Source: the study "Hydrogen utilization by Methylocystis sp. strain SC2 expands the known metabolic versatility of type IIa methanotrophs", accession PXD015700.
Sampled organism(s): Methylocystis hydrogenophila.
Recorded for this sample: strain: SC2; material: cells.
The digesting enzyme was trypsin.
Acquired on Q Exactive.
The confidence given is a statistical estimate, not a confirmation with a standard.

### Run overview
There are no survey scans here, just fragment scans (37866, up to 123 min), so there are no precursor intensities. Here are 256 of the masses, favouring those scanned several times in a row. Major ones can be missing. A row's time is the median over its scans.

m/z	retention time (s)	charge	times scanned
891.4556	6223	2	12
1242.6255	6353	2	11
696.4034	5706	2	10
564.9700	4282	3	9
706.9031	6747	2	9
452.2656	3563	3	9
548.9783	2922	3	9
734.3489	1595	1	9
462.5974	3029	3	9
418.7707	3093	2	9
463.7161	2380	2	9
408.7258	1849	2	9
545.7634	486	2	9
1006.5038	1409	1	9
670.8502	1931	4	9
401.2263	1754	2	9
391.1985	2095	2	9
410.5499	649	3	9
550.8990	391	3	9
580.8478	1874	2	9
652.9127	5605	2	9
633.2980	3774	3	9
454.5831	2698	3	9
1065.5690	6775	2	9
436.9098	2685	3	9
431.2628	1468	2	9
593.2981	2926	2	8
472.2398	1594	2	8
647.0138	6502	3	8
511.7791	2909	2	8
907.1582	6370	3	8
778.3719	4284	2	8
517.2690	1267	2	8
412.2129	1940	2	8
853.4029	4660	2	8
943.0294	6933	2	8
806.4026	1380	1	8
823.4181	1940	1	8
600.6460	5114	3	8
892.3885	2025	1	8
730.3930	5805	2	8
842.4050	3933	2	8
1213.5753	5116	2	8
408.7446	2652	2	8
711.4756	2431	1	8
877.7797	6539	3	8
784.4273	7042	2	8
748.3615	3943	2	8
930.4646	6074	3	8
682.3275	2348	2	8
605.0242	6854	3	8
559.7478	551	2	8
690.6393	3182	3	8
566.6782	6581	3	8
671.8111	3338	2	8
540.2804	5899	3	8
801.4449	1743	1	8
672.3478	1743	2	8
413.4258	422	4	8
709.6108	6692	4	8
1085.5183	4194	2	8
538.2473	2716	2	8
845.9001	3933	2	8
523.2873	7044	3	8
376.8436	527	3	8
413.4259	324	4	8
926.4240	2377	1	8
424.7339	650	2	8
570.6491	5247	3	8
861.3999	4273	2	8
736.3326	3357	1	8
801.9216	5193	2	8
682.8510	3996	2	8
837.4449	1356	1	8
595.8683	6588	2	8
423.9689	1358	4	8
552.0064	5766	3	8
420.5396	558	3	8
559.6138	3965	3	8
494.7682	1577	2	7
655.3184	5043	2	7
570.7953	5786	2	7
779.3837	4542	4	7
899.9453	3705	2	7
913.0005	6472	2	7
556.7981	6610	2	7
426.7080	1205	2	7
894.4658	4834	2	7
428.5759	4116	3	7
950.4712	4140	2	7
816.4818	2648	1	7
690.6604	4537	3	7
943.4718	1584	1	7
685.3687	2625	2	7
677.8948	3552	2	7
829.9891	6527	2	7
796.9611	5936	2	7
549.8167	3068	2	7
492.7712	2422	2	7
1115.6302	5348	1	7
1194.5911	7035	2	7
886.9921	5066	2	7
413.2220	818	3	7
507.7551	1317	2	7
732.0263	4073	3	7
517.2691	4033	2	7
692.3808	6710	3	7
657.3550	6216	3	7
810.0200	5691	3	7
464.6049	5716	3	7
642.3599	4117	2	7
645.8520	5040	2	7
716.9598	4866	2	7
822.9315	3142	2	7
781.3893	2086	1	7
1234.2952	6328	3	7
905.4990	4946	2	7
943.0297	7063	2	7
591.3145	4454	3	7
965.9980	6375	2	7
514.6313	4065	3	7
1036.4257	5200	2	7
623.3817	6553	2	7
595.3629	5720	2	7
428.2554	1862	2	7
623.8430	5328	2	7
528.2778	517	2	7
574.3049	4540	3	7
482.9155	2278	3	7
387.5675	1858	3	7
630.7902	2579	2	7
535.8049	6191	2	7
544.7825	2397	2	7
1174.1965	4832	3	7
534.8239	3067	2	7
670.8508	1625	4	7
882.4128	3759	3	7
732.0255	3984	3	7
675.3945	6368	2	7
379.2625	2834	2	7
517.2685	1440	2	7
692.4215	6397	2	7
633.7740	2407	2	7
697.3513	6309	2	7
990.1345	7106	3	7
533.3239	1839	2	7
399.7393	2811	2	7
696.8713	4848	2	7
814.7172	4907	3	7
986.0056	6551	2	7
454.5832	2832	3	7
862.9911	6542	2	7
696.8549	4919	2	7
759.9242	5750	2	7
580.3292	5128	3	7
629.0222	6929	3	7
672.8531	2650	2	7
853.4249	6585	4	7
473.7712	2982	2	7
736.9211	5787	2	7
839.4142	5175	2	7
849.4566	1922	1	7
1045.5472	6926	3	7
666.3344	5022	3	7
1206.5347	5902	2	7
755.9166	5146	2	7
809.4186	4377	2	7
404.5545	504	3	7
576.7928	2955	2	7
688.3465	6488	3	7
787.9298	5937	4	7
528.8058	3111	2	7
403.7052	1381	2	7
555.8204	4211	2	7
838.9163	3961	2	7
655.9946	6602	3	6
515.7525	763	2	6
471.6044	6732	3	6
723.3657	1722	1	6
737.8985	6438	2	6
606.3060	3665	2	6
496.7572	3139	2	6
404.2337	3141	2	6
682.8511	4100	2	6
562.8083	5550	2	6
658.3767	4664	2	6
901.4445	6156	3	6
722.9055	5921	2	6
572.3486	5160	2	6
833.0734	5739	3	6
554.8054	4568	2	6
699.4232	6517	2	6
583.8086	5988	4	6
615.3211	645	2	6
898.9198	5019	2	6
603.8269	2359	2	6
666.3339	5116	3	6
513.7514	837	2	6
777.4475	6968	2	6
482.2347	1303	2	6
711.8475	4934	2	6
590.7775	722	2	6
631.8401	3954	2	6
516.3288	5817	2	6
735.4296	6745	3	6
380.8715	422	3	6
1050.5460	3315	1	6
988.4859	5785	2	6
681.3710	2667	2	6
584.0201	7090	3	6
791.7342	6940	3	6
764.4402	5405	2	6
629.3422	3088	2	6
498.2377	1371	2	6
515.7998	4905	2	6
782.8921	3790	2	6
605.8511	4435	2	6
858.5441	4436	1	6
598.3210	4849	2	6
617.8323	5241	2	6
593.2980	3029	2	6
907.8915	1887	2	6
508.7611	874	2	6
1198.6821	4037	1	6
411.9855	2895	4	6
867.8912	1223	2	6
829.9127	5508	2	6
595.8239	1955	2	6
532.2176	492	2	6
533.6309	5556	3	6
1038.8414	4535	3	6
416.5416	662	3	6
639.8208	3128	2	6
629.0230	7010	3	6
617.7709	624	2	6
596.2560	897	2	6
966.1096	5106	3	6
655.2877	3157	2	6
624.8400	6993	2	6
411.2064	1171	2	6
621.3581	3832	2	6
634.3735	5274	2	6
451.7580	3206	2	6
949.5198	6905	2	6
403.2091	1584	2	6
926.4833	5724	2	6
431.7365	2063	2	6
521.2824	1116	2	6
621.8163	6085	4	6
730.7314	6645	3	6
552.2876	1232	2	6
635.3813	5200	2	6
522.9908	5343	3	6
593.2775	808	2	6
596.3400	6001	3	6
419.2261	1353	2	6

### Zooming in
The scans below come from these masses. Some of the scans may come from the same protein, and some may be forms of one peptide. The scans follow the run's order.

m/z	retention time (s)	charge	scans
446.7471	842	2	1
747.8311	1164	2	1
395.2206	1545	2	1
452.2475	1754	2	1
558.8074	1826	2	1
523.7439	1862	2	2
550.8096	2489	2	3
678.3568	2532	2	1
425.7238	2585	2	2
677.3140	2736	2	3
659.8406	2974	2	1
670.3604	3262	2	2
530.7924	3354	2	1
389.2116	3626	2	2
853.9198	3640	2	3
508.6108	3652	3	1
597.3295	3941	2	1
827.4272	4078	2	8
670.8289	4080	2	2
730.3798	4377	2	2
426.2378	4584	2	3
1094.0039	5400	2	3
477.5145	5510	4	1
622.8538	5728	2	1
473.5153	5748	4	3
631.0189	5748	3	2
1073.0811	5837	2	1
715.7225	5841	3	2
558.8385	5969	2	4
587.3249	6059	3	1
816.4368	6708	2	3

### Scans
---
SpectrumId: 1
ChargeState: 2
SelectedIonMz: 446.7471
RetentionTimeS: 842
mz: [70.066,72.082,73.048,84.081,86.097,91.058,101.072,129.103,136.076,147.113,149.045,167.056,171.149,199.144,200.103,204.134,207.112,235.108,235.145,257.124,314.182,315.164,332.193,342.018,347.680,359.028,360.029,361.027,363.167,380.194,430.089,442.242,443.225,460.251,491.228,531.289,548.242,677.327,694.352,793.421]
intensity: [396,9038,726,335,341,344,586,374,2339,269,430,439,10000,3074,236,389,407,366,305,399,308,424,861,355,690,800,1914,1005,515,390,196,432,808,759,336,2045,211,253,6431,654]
What each peak is: y1 (147.113); y2 (204.134); y3 (332.193); y4 (460.251); y5 (531.289); y6 (694.352); y6++ (347.680); y7 (793.421); b2 (199.144); y1-H2O (129.103); y3-H2O (314.182); y3-NH3 (315.164); y4-H2O (442.242); y4-NH3 (443.225); y6-NH3 (677.327); a2 (171.149); internal AQ (200.103); internal YA-CO (207.112); internal YA (235.108); internal QQ (257.124); internal YAQ (363.167); internal YAQQ (491.228); imm(V) (72.082); imm(K-NH3) (84.081); imm(Q) (101.072); imm(Y) (136.076)
Candidate sequences:
  VVYAQQGK - 99%
From: Large ribosomal subunit protein bL35 (rpmI, A0A3G8M7Q8, Methylocystis rosea)

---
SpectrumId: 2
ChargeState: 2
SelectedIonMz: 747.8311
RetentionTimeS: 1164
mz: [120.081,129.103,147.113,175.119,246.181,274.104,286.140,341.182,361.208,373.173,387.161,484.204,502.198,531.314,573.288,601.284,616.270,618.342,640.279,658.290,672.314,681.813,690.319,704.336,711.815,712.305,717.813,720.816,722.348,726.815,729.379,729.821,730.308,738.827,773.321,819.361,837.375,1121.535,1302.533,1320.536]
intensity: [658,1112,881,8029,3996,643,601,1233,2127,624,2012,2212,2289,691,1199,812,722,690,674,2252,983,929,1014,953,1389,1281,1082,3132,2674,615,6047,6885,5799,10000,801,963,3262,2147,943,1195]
What each peak is: y1 (175.119); y6 (722.348); y7 (837.375); y11++ (690.319); b3 (387.161); b5 (658.290); b6 (773.321); b11 (1320.536); y6-H2O (704.336); y7-H2O (819.361); y11-NH3++ (681.813); b5-H2O (640.279); b11-H2O (1302.533); p-H2O++ (738.827); imm(F) (120.081)
Candidate sequences:
  DRDDRDGEFVDR - 99%
From: Small ribosomal subunit protein uS5 (rpsE, A0A3G8M7A5, Methylocystis rosea)

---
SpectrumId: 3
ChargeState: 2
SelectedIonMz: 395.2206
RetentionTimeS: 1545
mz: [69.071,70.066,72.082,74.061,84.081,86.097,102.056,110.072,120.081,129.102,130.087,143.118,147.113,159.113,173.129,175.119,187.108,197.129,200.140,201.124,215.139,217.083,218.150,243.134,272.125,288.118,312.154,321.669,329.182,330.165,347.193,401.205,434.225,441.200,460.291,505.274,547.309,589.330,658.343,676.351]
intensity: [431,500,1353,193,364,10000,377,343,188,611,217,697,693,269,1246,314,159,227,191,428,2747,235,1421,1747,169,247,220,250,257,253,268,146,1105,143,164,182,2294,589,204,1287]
What each peak is: y1 (147.113); y2 (218.150); y3 (347.193); y4 (434.225); y5 (547.309); y6 (676.351); b2 (243.134); y1-H2O (129.102); y1-NH3 (130.087); y2-H2O (200.140); y2-NH3 (201.124); y3-H2O (329.182); y3-NH3 (330.165); y6-H2O (658.343); a2 (215.139); internal SE (217.083); internal SEA (288.118); internal ISEA (401.205); imm(K-NH3) (84.081); imm(L/I) (86.097); imm(E) (102.056)
Candidate sequences:
  IEISEAK - 99%
From: DNA-directed RNA polymerase subunit beta' (rpoC, A0A3G8M113, Methylocystis rosea)

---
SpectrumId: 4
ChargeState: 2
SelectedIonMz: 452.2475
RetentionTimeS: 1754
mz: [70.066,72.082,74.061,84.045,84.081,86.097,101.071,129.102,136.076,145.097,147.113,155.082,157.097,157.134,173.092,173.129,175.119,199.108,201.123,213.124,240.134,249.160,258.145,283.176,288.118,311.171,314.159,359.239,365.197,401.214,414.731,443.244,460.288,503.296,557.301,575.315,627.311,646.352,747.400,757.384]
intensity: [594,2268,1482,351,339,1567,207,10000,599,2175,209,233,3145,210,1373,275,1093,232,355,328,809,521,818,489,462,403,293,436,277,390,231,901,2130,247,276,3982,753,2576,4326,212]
What each peak is: y1 (175.119); y3 (359.239); y4 (460.288); y5 (575.315); y6 (646.352); y7 (747.400); b2 (157.097); b3 (258.145); y5-H2O (557.301); y7-H2O++ (365.197); y8-H2O++ (414.731); b3-H2O (240.134); b4-H2O (311.171); a2 (129.102); p-H2O++ (443.244); internal TA-CO (145.097); internal TA-H2O (155.082); internal TA (173.092); internal VT-CO (173.129); internal VT (201.123); internal TAD (288.118); imm(V) (72.082); imm(T) (74.061); imm(L/I) (86.097)
Candidate sequences:
  GVTADTALR - 99%
From: Addiction module antidote protein, HigA family (higA, A0A3G8M411, Methylocystis rosea)

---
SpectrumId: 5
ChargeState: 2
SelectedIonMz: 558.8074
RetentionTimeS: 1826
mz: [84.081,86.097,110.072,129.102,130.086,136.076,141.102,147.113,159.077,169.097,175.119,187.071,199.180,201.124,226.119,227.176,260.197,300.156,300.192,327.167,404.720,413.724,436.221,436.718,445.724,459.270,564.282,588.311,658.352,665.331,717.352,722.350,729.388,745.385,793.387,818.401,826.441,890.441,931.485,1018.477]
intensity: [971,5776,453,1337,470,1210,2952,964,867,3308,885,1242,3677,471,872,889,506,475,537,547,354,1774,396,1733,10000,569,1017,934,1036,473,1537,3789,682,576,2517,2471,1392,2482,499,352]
What each peak is: y1 (147.113); y4 (436.221); y6 (564.282); y7 (665.331); y8 (722.350); y9 (793.387); y10 (890.441); y10++ (445.724); b2 (227.176); y1-H2O (129.102); y1-NH3 (130.086); y2-NH3 (201.124); y8-CH4SO (658.352); y9-CH4SO (729.388); y10-CH4SO (826.441); y10-CH4SO++ (413.724); y10-H2O++ (436.718); a2 (199.180); internal PA-CO (141.102); internal GT (159.077); internal PA (169.097); internal PAG (226.119); internal PAGT (327.167); imm(K-NH3) (84.081); imm(L/I) (86.097)
Candidate sequences:
  LIPAGTGAAM[Oxidation]AK - 50%
  LIPAGTGAAMSK - 50%
Different peptides fit this precursor.
From: a variant or close relative of DNA-directed RNA polymerase subunit beta' (rpoC, A0A3G8M113, Methylocystis rosea), if the peptide is right
Looks chimeric with: DALTEEGVQR [z=2] - y1 (175.119); b2 (187.071); b3 (300.156); y4 (459.270); y5 (588.311); y6 (717.352); y7 (818.401); y8 (931.485)

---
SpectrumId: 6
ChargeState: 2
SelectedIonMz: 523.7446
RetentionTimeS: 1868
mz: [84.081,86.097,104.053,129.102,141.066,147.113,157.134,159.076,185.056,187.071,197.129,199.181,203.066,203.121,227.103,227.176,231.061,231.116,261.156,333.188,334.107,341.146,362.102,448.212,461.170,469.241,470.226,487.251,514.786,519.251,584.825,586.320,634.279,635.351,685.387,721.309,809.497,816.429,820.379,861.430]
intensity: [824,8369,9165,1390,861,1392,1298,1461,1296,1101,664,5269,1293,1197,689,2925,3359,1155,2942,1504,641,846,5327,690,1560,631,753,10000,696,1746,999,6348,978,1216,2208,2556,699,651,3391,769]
What each peak is: y1 (147.113); y2 (261.156); y4 (487.251); y5 (586.320); y6 (685.387); y7 (816.429); b2 (231.061); b3 (362.102); b4 (461.170); y1-H2O (129.102); y4-H2O (469.241); y4-NH3 (470.226); a2 (203.066); a3 (334.107); internal VP (197.129); internal MV-CO (203.121); internal PE (227.103); internal MV (231.116); internal PEN (341.146); imm(K-NH3) (84.081); imm(M) (104.053)
Candidate sequences:
  DDMVVPENK - 99%
From: DNA-directed RNA polymerase subunit beta' (rpoC, A0A3G8M113, Methylocystis rosea)

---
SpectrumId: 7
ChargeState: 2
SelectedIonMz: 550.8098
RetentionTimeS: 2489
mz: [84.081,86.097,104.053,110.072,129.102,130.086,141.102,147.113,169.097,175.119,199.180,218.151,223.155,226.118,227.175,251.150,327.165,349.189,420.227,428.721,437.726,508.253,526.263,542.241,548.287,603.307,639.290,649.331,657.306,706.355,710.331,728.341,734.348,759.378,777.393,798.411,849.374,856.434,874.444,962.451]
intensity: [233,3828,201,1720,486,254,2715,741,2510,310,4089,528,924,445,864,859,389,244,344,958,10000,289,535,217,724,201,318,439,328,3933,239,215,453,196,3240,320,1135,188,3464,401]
What each peak is: y1 (147.113); y2 (218.151); y3 (349.189); y4 (420.227); y6 (548.287); y7 (649.331); y8 (706.355); y9 (777.393); y10 (874.444); y10++ (437.726); b2 (227.175); y1-H2O (129.102); y1-NH3 (130.086); y9-H2O (759.378); y10-H2O (856.434); y10-H2O++ (428.721); a2 (199.180); internal PA-CO (141.102); internal PA (169.097); internal PAG (226.118); internal PAGT (327.165); imm(K-NH3) (84.081); imm(L/I) (86.097); imm(M) (104.053)
Candidate sequences:
  LIPAGTGAAMAK - 99%
From: a variant or close relative of DNA-directed RNA polymerase subunit beta' (rpoC, A0A3G8M113, Methylocystis rosea)

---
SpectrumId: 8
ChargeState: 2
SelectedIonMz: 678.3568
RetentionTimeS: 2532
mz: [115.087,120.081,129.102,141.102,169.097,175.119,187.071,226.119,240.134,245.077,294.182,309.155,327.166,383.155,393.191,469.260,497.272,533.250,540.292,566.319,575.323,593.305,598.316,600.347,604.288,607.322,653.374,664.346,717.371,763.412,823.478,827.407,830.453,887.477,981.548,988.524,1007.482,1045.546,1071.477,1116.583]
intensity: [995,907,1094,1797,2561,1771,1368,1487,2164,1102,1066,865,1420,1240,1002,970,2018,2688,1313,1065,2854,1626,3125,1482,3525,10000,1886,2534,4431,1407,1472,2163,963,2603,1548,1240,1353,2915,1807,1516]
What each peak is: y1 (175.119); y5 (533.250); y6 (604.288); y7 (717.371); y8 (830.453); y9 (887.477); y10 (988.524); y11 (1045.546); y12 (1116.583); y13++ (607.322); b3 (240.134); y6-CH4SO (540.292); y7-CH4SO (653.374); y9-CH4SO (823.478); y11-CH4SO (981.548); y13-CH4SO++ (575.323); y13-H2O++ (598.316); a2 (115.087); internal AP-CO (141.102); internal AP (169.097); internal PAG (226.119); internal PAGT (327.166); internal PAGTGI (497.272)
Candidate sequences:
  AAPAGTGIIAGGPM[Oxidation]R - 99%
From: Small ribosomal subunit protein uS5 (rpsE, A0A3G8M7A5, Methylocystis rosea)
Looks chimeric with: EGVDEYATVAM[Oxidation]R [z=2] - b2 (187.071); y3 (393.191); y5 (593.305); y6 (664.346); y7 (827.407); y9 (1071.477)

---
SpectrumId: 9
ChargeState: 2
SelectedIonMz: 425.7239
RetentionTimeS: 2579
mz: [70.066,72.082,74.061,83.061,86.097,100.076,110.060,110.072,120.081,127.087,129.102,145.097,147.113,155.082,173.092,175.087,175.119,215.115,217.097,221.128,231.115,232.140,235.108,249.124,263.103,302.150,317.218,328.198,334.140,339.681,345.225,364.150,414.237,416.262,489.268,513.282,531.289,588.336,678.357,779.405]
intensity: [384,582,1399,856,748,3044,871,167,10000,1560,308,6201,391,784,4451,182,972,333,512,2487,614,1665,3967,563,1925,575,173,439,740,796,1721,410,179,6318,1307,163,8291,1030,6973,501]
What each peak is: y1 (175.119); y2 (232.140); y3 (345.225); y4 (416.262); y5 (531.289); y6 (678.357); y6++ (339.681); y7 (779.405); b2 (173.092); y2-NH3 (215.115); y3-NH3 (328.198); y5-H2O (513.282); b2-H2O (155.082); b3-H2O (302.150); a2 (145.097); internal TF-CO (221.128); internal TF-H2O (231.115); internal FD-CO (235.108); internal TF (249.124); internal FD (263.103); internal FDA (334.140); internal TFD (364.150); imm(T) (74.061); imm(L/I) (86.097); imm(F) (120.081)
Candidate sequences:
  ATFDALGR - 99%
From: Small ribosomal subunit protein uS5 (rpsE, A0A3G8M7A5, Methylocystis rosea)

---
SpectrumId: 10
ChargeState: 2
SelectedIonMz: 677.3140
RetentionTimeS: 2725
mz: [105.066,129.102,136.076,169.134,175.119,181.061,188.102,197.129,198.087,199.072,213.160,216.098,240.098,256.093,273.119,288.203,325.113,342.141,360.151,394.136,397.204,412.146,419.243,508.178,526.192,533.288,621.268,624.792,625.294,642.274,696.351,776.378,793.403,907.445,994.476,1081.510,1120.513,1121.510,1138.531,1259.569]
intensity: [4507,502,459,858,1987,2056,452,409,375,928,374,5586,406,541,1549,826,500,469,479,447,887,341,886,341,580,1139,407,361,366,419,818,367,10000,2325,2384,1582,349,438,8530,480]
What each peak is: y1 (175.119); y2 (288.203); y3 (419.243); y4 (533.288); y5 (696.351); y6 (793.403); y6++ (397.204); y7 (907.445); y8 (994.476); y9 (1081.510); y10 (1138.531); b2 (216.098); b3 (273.119); b4 (360.151); y6-NH3 (776.378); y10-H2O (1120.513); y10-NH3 (1121.510); y11-H2O++ (624.792); b2-H2O (198.087); b2-NH3 (199.072); b3-NH3 (256.093); b4-H2O (342.141); a2 (188.102); imm(Y) (136.076); y11-H2O++ iso1 (625.294)
Candidate sequences:
  SQGSSNPYNMIR - 99%
From: Small ribosomal subunit protein uS5 (rpsE, A0A3G8M7A5, Methylocystis rosea)

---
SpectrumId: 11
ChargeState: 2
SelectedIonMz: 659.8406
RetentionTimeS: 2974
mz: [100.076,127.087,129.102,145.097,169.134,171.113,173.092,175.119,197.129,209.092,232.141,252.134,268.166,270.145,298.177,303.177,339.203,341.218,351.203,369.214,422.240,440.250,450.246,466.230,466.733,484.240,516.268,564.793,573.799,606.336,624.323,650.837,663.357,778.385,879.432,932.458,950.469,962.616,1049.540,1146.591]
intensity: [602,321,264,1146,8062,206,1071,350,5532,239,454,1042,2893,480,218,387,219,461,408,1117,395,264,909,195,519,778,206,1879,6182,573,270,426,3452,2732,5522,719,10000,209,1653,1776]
What each peak is: -
Candidate sequences: unassigned

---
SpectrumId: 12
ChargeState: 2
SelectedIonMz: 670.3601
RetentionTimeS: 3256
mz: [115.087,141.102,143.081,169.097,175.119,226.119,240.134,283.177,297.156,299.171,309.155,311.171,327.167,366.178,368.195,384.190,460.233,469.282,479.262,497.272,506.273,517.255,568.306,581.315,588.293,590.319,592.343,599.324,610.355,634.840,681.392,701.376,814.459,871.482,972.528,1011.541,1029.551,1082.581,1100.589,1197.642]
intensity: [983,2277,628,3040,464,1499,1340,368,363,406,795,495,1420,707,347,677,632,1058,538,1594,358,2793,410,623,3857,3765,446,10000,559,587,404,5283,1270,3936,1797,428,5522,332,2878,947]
Against scan 8, the neutral mass is about 15.99 Da lighter. Recurring here: scan 8's b3 and y1. Moved by the same mass: scan 8's y5 to 517.255, y6 to 588.293, y7 to 701.376, y8 to 814.459, y9 to 871.482.
What each peak is: y1 (175.119); y4 (460.233); y5 (517.255); y6 (588.293); y7 (701.376); y8 (814.459); y9 (871.482); y10 (972.528); y11 (1029.551); y12 (1100.589); y13 (1197.642); y13++ (599.324); y14++ (634.840); b2 (143.081); b3 (240.134); b4 (311.171); b5 (368.195); y11-H2O (1011.541); y11-H2O++ (506.273); y12-H2O (1082.581); y13-H2O++ (590.319); a2 (115.087); a4 (283.177); internal AP-CO (141.102); internal AP (169.097); internal PAG (226.119); internal APAG (297.156); internal IAGG (299.171); internal PAGT (327.167); internal PAGTG (384.190); internal PAGTGI (497.272)
Candidate sequences:
  AAPAGTGIIAGGPMR - 99%
From: Small ribosomal subunit protein uS5 (rpsE, A0A3G8M7A5, Methylocystis rosea)

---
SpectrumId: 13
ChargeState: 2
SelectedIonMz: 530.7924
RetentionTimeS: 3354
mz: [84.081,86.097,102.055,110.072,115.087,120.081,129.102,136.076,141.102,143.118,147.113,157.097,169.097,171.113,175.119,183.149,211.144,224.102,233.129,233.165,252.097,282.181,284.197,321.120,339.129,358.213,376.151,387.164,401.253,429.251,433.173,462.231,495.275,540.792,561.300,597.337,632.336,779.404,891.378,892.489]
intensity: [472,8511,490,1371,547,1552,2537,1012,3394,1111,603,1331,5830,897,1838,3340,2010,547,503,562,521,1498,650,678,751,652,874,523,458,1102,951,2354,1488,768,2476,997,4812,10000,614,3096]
What each peak is: y1 (175.119); y4 (462.231); y5 (561.300); y6 (632.336); y7 (779.404); y8 (892.489); y9++ (495.275); b2 (169.097); b3 (282.181); b4 (429.251); a2 (141.102); a4 (401.253); internal VG-CO (129.102); internal AV-CO (143.118); internal VG (157.097); internal AV (171.113); internal PI-CO (183.149); internal PI (211.144); internal PIF (358.213); imm(L/I) (86.097); imm(E) (102.055); imm(F) (120.081)
Candidate sequences:
  APIFAVGTER - 99%
From: Alpha/beta fold hydrolase (F7D13_13015, A0ABX6ELT0, Methylocystis rosea)

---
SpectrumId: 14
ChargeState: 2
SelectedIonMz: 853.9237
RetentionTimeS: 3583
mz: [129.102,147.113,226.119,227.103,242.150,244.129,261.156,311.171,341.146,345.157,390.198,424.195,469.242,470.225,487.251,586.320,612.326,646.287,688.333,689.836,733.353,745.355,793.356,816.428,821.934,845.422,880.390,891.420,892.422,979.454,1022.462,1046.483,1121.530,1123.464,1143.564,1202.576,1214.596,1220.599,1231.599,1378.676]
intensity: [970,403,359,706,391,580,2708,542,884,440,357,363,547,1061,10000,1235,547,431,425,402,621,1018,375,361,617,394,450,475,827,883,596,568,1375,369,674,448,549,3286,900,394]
Compared with scan 6, this peptide measures about 660.36 Da heavier. Recurring here: scan 6's y1, y2, y4, y5 and y7. Shifted by that mass: scan 6's b2 to 891.420 (b9 here), b3 to 1022.462 (b10 here), b4 to 1121.530 (b11 here).
What each peak is: y1 (147.113); y2 (261.156); y3 (390.198); y4 (487.251); y5 (586.320); y7 (816.428); y9 (1046.483); y11 (1231.599); y12 (1378.676); y12++ (689.836); y13++ (733.353); b3 (242.150); b9 (891.420); b10 (1022.462); b11 (1121.530); b12 (1220.599); y1-H2O (129.102); y2-NH3 (244.129); y4-H2O (469.242); y4-NH3 (470.225); b4-H2O (311.171); internal PE (227.103); internal PEN (341.146)
Candidate sequences:
  AGISFGKDDMVVPENK - 99%
From: DNA-directed RNA polymerase subunit beta' (rpoC, A0A3G8M113, Methylocystis rosea)

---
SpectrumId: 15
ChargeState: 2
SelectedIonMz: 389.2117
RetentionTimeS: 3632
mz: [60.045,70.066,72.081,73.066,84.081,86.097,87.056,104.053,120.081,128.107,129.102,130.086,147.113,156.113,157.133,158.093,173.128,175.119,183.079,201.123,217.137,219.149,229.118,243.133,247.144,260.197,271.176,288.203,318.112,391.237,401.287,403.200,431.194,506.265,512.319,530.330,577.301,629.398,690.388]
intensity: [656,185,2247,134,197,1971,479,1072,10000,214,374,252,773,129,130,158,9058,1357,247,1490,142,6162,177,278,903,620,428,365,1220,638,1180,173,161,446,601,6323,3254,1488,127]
What each peak is: y1 (147.113); y2 (260.197); y3 (391.237); y4 (506.265); y5 (577.301); y6 (690.388); b2 (201.123); y1-H2O (129.102); y1-NH3 (130.086); a1 (60.045); a2 (173.128); internal ADM (318.112); internal LADM (431.194); imm(K-NH3) (84.081); imm(L/I) (86.097); imm(M) (104.053)
Candidate sequences:
  SLADMLK - 99%
From: DNA-directed RNA polymerase subunit beta' (rpoC, A0A3G8M113, Methylocystis rosea)

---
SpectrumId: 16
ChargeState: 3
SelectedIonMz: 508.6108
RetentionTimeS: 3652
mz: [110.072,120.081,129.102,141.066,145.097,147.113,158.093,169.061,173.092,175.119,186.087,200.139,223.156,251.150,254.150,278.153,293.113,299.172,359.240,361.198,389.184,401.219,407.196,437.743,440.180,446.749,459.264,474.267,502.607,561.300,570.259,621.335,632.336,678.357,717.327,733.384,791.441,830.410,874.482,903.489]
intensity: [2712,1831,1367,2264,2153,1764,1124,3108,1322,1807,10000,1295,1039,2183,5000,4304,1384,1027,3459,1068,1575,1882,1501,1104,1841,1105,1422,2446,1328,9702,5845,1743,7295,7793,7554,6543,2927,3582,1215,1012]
What each peak is: -
Candidate sequences: unknown

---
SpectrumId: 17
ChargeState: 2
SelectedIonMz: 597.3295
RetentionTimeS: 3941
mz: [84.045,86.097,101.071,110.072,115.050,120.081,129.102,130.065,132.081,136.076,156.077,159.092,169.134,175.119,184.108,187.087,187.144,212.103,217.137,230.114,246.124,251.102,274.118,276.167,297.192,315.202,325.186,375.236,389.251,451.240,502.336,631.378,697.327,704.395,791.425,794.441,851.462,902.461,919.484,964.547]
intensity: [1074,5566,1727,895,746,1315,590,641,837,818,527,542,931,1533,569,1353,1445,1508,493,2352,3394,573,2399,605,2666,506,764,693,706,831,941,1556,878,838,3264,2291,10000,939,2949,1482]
What each peak is: y1 (175.119); y2 (276.167); y3 (389.251); y4 (502.336); y5 (631.378); y6 (794.441); y7 (851.462); y8 (964.547); b3 (230.114); b3-H2O (212.103); b4-H2O (325.186); a2 (101.071); imm(E-H2O) (84.045); imm(L/I) (86.097); imm(Y) (136.076)
Candidate sequences:
  AGTIGYEILTR - 99%
From: Alanine racemase (alr, A0ABX6EG82, Methylocystis rosea)

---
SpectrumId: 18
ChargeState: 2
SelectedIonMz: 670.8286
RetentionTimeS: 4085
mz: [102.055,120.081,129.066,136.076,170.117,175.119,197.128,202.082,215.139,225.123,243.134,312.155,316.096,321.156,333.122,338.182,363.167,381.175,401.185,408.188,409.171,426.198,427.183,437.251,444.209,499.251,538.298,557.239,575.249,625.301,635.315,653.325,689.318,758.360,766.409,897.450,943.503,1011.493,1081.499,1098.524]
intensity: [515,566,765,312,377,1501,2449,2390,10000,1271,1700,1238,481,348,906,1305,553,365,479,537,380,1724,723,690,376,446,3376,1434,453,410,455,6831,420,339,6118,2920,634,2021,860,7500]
What each peak is: y1 (175.119); y2 (338.182); y3 (437.251); y4 (538.298); y5 (653.325); y6 (766.409); y7 (897.450); y8 (1011.493); y9 (1098.524); b2 (243.134); b4 (444.209); b5 (575.249); y2-NH3 (321.156); y5-H2O (635.315); y9-NH3 (1081.499); b2-H2O (225.123); b3-H2O (312.155); b4-H2O (426.198); b4-NH3 (427.183); b5-H2O (557.239); a1 (102.055); a2 (215.139); internal SN (202.082); internal SNM (333.122); imm(Y) (136.076)
Candidate sequences:
  EISNMIDTVYR - 99%
From: DNA-directed RNA polymerase subunit beta' (rpoC, A0A3G8M113, Methylocystis rosea)

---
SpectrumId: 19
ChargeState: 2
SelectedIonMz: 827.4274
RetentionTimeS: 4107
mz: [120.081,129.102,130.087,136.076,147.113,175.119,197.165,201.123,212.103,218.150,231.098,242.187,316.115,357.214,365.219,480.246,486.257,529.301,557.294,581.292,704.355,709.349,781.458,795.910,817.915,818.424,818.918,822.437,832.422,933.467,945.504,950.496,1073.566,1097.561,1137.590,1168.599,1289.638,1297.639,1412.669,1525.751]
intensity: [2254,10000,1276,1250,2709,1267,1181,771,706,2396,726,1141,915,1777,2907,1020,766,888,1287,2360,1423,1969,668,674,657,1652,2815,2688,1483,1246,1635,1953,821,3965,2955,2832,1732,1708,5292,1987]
What each peak is: -
Candidate sequences: unassigned

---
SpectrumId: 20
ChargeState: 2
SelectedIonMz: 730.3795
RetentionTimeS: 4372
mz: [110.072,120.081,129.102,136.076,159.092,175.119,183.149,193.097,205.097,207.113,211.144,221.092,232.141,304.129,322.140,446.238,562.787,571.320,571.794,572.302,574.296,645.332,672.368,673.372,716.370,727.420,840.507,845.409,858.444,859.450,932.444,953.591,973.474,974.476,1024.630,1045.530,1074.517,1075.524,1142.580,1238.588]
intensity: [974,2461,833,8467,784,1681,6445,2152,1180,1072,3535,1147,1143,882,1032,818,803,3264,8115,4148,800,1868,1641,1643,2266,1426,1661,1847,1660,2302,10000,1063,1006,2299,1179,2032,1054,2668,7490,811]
What each peak is: y1 (175.119); y4 (446.238); y5 (574.296); y6 (645.332); y7 (716.370); y8 (845.409); y9 (932.444); y10 (1045.530); y11 (1142.580); y11++ (571.794); b2 (205.097); y11-H2O++ (562.787); internal IP-CO (183.149); internal IP (211.144); imm(F) (120.081)
Candidate sequences:
  FGIPISEAAQAAER - 99%
From: Alanine racemase (alr, A0ABX6EG82, Methylocystis rosea)

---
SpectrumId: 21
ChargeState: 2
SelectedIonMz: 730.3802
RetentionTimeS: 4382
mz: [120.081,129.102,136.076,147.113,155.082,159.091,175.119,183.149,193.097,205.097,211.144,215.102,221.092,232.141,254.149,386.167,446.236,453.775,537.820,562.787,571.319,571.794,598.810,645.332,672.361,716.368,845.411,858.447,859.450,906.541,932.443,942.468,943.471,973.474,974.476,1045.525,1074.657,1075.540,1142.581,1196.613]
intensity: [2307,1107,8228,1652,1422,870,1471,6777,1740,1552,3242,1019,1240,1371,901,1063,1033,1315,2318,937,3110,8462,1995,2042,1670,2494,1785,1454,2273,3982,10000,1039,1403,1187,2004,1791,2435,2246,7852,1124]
Same precursor as scan 20 and at about the same time. The peaks in common include that scan's y4, y6, y7, y8, y9, y10, y11 and y11++.
What each peak is: y1 (175.119); y4 (446.236); y6 (645.332); y7 (716.368); y8 (845.411); y9 (932.443); y10 (1045.525); y11 (1142.581); y11++ (571.794); b2 (205.097); y11-H2O++ (562.787); internal IP-CO (183.149); internal IP (211.144); imm(F) (120.081)
Candidate sequences:
  FGIPISEAAQAAER - 99%
From: Alanine racemase (alr, A0ABX6EG82, Methylocystis rosea)

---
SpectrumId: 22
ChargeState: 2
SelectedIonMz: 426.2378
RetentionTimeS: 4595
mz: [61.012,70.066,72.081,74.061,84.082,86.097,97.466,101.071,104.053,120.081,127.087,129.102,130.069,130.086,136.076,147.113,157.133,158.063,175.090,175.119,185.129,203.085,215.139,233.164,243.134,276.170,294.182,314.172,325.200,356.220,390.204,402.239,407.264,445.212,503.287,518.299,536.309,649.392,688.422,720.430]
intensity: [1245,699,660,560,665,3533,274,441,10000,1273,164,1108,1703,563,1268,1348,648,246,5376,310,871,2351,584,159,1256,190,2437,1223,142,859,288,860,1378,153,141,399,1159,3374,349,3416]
What each peak is: y1 (147.113); y2 (294.182); y3 (407.264); y4 (536.309); y5 (649.392); y5++ (325.200); y6 (720.430); b2 (203.085); b4 (445.212); y1-H2O (129.102); y1-NH3 (130.086); y2-H2O (276.170); y4-H2O (518.299); a2 (175.090); internal AL-CO (157.133); internal AL (185.129); internal LE-CO (215.139); internal LE (243.134); internal ALE (314.172); internal LEL (356.220); internal ELF (390.204); internal LELF (503.287); imm(K-NH3) (84.082); imm(L/I) (86.097); imm(M) (104.053); imm(F) (120.081)
Candidate sequences:
  MALELFK - 99%
From: DNA-directed RNA polymerase subunit beta' (rpoC, A0A3G8M113, Methylocystis rosea)

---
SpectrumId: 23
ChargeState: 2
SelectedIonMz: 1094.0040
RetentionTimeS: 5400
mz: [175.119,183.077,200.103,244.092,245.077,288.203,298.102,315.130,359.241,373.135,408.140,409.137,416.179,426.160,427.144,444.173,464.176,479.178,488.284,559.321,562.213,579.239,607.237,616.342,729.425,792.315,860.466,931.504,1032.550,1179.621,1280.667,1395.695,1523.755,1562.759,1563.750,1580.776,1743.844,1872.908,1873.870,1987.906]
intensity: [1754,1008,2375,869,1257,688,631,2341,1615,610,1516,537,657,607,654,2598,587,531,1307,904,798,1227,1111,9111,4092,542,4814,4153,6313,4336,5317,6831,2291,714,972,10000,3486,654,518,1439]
What each peak is: y1 (175.119); y2 (288.203); y3 (359.241); y4 (488.284); y5 (559.321); y6 (616.342); y7 (729.425); y8 (860.466); y9 (931.504); y10 (1032.550); y11 (1179.621); y12 (1280.667); y13 (1395.695); y14 (1523.755); y15 (1580.776); y16 (1743.844); y18 (1987.906); b2 (200.103); b3 (315.130); b4 (444.173); b5 (607.237); b7 (792.315); y15-H2O (1562.759); y15-NH3 (1563.750); b2-NH3 (183.077); b3-NH3 (298.102); b4-H2O (426.160); b4-NH3 (427.144); a4 (416.179); a5 (579.239); internal QD (244.092); internal DE (245.077); internal QDE (373.135); internal DEY (408.140); internal YGQD (464.176)
Candidate sequences:
  AQDEYGQDTFTAMIGAEAIR - 99%
From: DNA-directed RNA polymerase subunit beta' (rpoC, A0A3G8M113, Methylocystis rosea)

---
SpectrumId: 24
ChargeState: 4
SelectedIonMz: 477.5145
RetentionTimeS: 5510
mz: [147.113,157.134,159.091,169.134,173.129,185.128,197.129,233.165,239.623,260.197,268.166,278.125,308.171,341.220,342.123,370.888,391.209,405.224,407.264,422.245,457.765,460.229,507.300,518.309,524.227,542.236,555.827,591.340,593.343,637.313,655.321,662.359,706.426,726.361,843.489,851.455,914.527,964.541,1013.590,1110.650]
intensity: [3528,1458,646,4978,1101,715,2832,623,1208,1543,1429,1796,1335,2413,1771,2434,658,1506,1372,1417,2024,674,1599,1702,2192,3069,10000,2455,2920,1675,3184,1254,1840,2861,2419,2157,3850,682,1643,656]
What each peak is: y1 (147.113); y2 (260.197); y3 (407.264); y4 (593.343); y5 (706.426); y6 (843.489); y6++ (422.245); y7 (914.527); y7++ (457.765); y8 (1013.590); y8++ (507.300); y9 (1110.650); y9++ (555.827); y9+++ (370.888); y10++ (591.340); b3 (342.123); b5 (542.236); b6 (655.321); b7 (726.361); b3-CH4SO (278.125); b4-CH4SO (391.209); b5-H2O (524.227); b6-H2O (637.313); b7-CH4SO (662.359); internal LA-CO (157.134); internal PV-CO (169.134); internal LA (185.128); internal PV (197.129); internal APV (268.166); internal GHI (308.171); internal PVAH (405.224); internal PVAHI (518.309); imm(W) (159.091)
Candidate sequences:
  M[Oxidation]GHISLAAPVAHIWFLK - 99%
From: DNA-directed RNA polymerase subunit beta' (rpoC, A0A3G8M113, Methylocystis rosea)

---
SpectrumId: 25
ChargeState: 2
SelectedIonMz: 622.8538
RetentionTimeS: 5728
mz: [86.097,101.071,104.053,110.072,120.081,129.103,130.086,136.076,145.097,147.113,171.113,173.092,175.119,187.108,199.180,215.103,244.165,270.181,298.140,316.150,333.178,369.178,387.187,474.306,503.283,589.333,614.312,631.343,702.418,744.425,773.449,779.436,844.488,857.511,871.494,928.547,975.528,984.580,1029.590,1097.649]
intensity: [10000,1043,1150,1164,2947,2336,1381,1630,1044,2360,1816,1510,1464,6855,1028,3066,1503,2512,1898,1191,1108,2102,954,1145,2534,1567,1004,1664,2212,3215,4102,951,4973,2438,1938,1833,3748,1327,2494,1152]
What each peak is: y1 (175.119); y4 (474.306); y5 (589.333); y6 (702.418); y7 (773.449); y8 (844.488); y9 (975.528); b2 (171.113); b3 (270.181); imm(L/I) (86.097); imm(M) (104.053)
Candidate sequences:
  LGVMAALDVISR - 99%
From: Alpha/beta fold hydrolase (F7D13_13015, A0ABX6ELT0, Methylocystis rosea)
Looks chimeric with: DVTALLQGLADK [z=2] - y1 (147.113); b2 (215.103); b3 (316.150); y3 (333.178); b4 (387.187); y5 (503.283); y6 (631.343); y7 (744.425); y8 (857.511); y9 (928.547); y10 (1029.590)

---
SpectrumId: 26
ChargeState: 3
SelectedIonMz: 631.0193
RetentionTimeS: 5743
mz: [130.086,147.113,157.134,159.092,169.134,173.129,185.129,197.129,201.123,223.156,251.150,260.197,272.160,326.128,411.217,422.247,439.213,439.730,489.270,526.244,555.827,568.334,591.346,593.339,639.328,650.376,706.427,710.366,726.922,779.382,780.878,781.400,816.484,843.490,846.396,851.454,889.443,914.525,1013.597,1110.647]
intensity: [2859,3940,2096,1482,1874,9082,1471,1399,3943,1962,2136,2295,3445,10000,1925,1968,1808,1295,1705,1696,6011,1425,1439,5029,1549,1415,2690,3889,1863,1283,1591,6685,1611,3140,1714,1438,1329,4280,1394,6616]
Relative to scan 24, the neutral mass is about 15.99 Da lighter. Shared peaks include scan 24's y5, y6, y6++, y7, y8, y9, y9++ and y10++. Shifted by that mass: scan 24's b3 to 326.128, b5 to 526.244, b6 to 639.328, b7 to 710.366.
What each peak is: y1 (147.113); y2 (260.197); y4 (593.339); y5 (706.427); y6 (843.490); y6++ (422.247); y7 (914.525); y8 (1013.597); y9 (1110.647); y9++ (555.827); y10++ (591.346); y13++ (726.922); y15+++ (568.334); b3 (326.128); b4 (439.213); b5 (526.244); b6 (639.328); b7 (710.366); b8 (781.400); b9++ (439.730); b10++ (489.270); y1-NH3 (130.086); a4 (411.217); internal LA-CO (157.134); internal PV-CO (169.134); internal IS-CO (173.129); internal LA (185.129); internal PV (197.129); internal IS (201.123); internal HI-CO (223.156); internal HI (251.150); internal SLA (272.160); imm(W) (159.092)
Candidate sequences:
  MGHISLAAPVAHIWFLK - 99%
From: DNA-directed RNA polymerase subunit beta' (rpoC, A0A3G8M113, Methylocystis rosea)

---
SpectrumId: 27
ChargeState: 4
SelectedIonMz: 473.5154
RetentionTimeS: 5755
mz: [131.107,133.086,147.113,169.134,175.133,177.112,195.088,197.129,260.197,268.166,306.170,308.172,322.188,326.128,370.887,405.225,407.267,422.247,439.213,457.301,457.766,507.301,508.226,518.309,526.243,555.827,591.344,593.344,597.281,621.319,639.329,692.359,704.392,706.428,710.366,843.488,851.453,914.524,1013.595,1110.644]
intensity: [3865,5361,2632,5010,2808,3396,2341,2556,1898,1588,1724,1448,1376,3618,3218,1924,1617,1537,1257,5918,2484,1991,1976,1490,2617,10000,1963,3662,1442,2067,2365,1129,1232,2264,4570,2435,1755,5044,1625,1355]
The same neutral mass as scan 26, in a different charge state and at about the same time. Shared peaks include that scan's y5, y6, y6++, y7, y8, y9, y9++ and y10++.
What each peak is: y1 (147.113); y2 (260.197); y3 (407.267); y4 (593.344); y5 (706.428); y6 (843.488); y6++ (422.247); y7 (914.524); y7++ (457.766); y8 (1013.595); y8++ (507.301); y9 (1110.644); y9++ (555.827); y9+++ (370.887); y10++ (591.344); b3 (326.128); b4 (439.213); b5 (526.243); b6 (639.329); b7 (710.366); b6-H2O (621.319); b7-H2O (692.359); internal PV-CO (169.134); internal GH (195.088); internal PV (197.129); internal APV (268.166); internal GHI (308.172); internal AHI (322.188); internal PVAH (405.225); internal PVAHI (518.309); internal PVAHIW (704.392)
Candidate sequences:
  MGHISLAAPVAHIWFLK - 99%
From: DNA-directed RNA polymerase subunit beta' (rpoC, A0A3G8M113, Methylocystis rosea)

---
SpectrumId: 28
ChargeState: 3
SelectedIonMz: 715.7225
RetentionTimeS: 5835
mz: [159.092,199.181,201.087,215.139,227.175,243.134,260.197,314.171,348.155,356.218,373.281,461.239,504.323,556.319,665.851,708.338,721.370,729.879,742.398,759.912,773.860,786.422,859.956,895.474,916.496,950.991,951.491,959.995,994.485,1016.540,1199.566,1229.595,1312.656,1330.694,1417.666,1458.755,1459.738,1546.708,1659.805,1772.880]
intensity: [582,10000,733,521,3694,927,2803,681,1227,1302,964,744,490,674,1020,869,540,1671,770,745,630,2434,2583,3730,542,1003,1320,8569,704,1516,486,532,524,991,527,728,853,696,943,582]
What each peak is: y2 (260.197); y3 (373.281); y4 (504.323); y7 (916.496); y11 (1330.694); y11++ (665.851); y12 (1458.755); y12++ (729.879); y13++ (786.422); y14++ (859.956); y15++ (895.474); y16++ (959.995); y17++ (1016.540); b2 (227.175); b3 (356.218); b15 (1772.880); y12-NH3++ (721.370); y16-H2O++ (950.991); y16-NH3++ (951.491); a2 (199.181); internal EA (201.087); internal IE-CO (215.139); internal IE (243.134); internal IEA (314.171); internal EAF (348.155); internal IEAF (461.239); imm(W) (159.092)
Candidate sequences:
  IIEAFLQSGNRPEWMILK - 99%
From: DNA-directed RNA polymerase subunit beta' (rpoC, A0A3G8M113, Methylocystis rosea)

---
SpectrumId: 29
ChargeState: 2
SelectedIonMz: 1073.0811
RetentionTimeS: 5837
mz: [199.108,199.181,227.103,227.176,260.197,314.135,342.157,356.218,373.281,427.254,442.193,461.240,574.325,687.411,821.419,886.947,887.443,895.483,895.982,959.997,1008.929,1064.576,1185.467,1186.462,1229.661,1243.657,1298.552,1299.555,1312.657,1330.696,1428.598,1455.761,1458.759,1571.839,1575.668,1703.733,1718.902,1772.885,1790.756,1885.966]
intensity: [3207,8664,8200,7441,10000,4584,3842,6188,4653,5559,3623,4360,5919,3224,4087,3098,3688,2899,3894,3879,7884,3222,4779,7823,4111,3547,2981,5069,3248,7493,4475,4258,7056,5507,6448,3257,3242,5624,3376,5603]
Same neutral mass as scan 28, in a different charge state and at about the same time. Recurring here: that scan's b3, b15, y2, y3, y11, y12, y15++ and y16++.
What each peak is: y2 (260.197); y3 (373.281); y10 (1243.657); y11 (1330.696); y12 (1458.759); y13 (1571.839); y14 (1718.902); y15++ (895.483); y16++ (959.997); b2 (227.176); b3 (356.218); b4 (427.254); b5 (574.325); b6 (687.411); b11 (1229.661); b13 (1455.761); b14++ (821.419); b15 (1772.885); b15++ (886.947); b16 (1885.966); a2 (199.181); p-NH3++ (1064.576); internal PE-CO (199.108); internal PE (227.103); internal IEAF (461.240); b15++ iso1 (887.443); y15++ iso1 (895.982)
Candidate sequences:
  IIEAFLQSGNRPEWMILK - 99%
From: DNA-directed RNA polymerase subunit beta' (rpoC, A0A3G8M113, Methylocystis rosea)

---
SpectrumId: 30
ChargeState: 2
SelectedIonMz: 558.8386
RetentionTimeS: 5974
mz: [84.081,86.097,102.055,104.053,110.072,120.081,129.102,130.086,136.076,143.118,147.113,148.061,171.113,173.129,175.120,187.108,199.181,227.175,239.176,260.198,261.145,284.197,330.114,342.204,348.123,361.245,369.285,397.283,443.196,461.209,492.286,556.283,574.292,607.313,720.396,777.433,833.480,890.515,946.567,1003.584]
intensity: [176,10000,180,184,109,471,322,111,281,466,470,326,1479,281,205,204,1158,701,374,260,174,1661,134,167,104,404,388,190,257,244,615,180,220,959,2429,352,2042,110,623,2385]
What each peak is: y1 (147.113); y2 (260.198); y3 (361.245); y4 (492.286); y5 (607.313); y6 (720.396); y7 (833.480); y8 (946.567); y9 (1003.584); b2 (171.113); b3 (284.197); b4 (397.283); y1-H2O (129.102); y1-NH3 (130.086); a2 (143.118); a4 (369.285); internal LL-CO (199.181); internal LL (227.175); internal DMT-H2O (330.114); internal LLD (342.204); internal DMT (348.123); internal LDMT (461.209); imm(K-NH3) (84.081); imm(L/I) (86.097); imm(M) (104.053)
Candidate sequences:
  IGLLLDMTLK - 99%
From: DNA-directed RNA polymerase subunit beta' (rpoC, A0A3G8M113, Methylocystis rosea)

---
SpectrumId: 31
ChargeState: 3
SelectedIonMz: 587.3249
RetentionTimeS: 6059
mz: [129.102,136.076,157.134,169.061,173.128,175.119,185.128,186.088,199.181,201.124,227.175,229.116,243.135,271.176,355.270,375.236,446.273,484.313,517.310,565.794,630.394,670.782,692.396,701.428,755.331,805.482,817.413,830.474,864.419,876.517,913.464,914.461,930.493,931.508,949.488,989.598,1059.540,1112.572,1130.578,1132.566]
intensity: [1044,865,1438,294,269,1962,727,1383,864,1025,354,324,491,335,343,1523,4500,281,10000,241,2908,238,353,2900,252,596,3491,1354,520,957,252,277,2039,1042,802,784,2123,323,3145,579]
What each peak is: y1 (175.119); y3 (375.236); y4 (446.273); y5 (517.310); y6 (630.394); y7 (701.428); y8 (830.474); b3 (355.270); b4 (484.313); b7 (817.413); b8 (930.493); b9 (1059.540); b10 (1130.578); b10++ (565.794); y2-NH3 (271.176); b8-NH3 (913.464); b10-H2O (1112.572); internal AI-CO (157.134); internal SL-CO (173.128); internal AI (185.128); internal LL-CO (199.181); internal SL (201.124); internal LL (227.175); internal DL (229.116); internal LE (243.135); b8-NH3 iso1 (914.461)
Candidate sequences:
  KLLESMDLEAIAASLR - 99%
From: DNA-directed RNA polymerase subunit beta' (rpoC, A0A3G8M113, Methylocystis rosea)

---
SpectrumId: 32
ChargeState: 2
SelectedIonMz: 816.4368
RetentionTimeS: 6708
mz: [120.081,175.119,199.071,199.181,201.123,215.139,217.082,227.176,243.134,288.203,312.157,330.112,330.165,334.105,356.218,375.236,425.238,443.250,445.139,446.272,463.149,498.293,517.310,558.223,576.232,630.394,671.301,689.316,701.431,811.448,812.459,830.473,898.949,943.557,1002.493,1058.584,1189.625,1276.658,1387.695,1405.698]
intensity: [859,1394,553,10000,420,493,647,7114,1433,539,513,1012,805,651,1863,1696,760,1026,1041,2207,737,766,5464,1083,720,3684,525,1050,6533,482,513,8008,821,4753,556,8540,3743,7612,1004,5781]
Relative to scan 31, the neutral mass is about 128.09 Da lighter. Recurring here: that scan's y1, y3, y4, y5, y6, y7 and y8. Moved by the same mass: scan 31's b3 to 227.176 (b2 here), b4 to 356.218 (b3 here), b7 to 689.316 (b6 here).
What each peak is: y1 (175.119); y2 (288.203); y3 (375.236); y4 (446.272); y5 (517.310); y6 (630.394); y7 (701.431); y8 (830.473); y9 (943.557); y10 (1058.584); y11 (1189.625); y12 (1276.658); y13 (1405.698); b2 (227.176); b3 (356.218); b4 (443.250); b6 (689.316); y8-H2O (812.459); y13-H2O (1387.695); b4-H2O (425.238); b6-H2O (671.301); a2 (199.181); internal ES-H2O (199.071); internal SL (201.123); internal LE-CO (215.139); internal ES (217.082); internal LE (243.134); internal LES-H2O (312.157); internal LES (330.165); internal SMD (334.105); internal ESMD (463.149)
Candidate sequences:
  LLESMDLEAIAASLR - 99%
From: DNA-directed RNA polymerase subunit beta' (rpoC, A0A3G8M113, Methylocystis rosea)

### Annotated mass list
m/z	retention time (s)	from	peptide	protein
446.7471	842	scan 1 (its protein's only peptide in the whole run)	VVYAQQGK	rpmI (rests on one peptide)
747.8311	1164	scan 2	DRDDRDGEFVDR	rpsE
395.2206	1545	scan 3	IEISEAK	rpoC
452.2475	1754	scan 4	GVTADTALR	higA
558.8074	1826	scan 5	LIPAGTGAAM[Oxidation]AK (uncertain)	a variant or close relative of rpoC, if the peptide is right
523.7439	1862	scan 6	DDMVVPENK	rpoC
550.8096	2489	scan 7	LIPAGTGAAMAK	a variant or close relative of rpoC
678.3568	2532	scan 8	AAPAGTGIIAGGPM[Oxidation]R	rpsE
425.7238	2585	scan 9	ATFDALGR	rpsE
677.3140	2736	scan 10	SQGSSNPYNMIR	rpsE
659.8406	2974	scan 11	unassigned	-
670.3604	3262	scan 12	AAPAGTGIIAGGPMR	rpsE
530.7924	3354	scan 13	APIFAVGTER	Alpha/beta fold hydrolase (A0ABX6ELT0)
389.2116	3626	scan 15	SLADMLK	rpoC
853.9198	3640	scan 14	AGISFGKDDMVVPENK	rpoC
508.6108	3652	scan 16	unassigned	-
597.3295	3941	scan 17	AGTIGYEILTR	alr
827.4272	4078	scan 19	unassigned	-
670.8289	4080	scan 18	EISNMIDTVYR	rpoC
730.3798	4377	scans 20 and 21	FGIPISEAAQAAER	alr
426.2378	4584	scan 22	MALELFK	rpoC
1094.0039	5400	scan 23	AQDEYGQDTFTAMIGAEAIR	rpoC
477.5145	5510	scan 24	M[Oxidation]GHISLAAPVAHIWFLK	rpoC
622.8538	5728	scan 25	LGVMAALDVISR	Alpha/beta fold hydrolase (A0ABX6ELT0)
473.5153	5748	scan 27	MGHISLAAPVAHIWFLK	rpoC
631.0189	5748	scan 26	MGHISLAAPVAHIWFLK	rpoC
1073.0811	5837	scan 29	IIEAFLQSGNRPEWMILK	rpoC
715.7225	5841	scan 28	IIEAFLQSGNRPEWMILK	rpoC
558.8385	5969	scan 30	IGLLLDMTLK	rpoC
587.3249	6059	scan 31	KLLESMDLEAIAASLR	rpoC
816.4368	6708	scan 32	LLESMDLEAIAASLR	rpoC

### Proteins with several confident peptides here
- Scans 2, 8, 9, 10 and 12: 4 peptides of Small ribosomal subunit protein uS5 (rpsE, A0A3G8M7A5, Methylocystis rosea). These scans cover residues 14-25, 110-124 and 139-158 of its 190 residues.
- Scans 3, 6, 7, 14, 15, 18, 22, 23, 24, 26, 27, 28, 29, 30, 31 and 32: 13 peptides of DNA-directed RNA polymerase subunit beta' (rpoC, A0A3G8M113, Methylocystis rosea) or of its close relatives. Scan 5 may belong here too.
- Scans 13 and 25: 2 peptides of Alpha/beta fold hydrolase (F7D13_13015, A0ABX6ELT0, Methylocystis rosea). These scans cover residues 341-352 and 510-519 of its 627 residues.
- Scans 17, 20 and 21: 2 peptides of Alanine racemase (alr, A0ABX6EG82, Methylocystis rosea). These scans cover residues 148-161 and 356-366 of its 378 residues.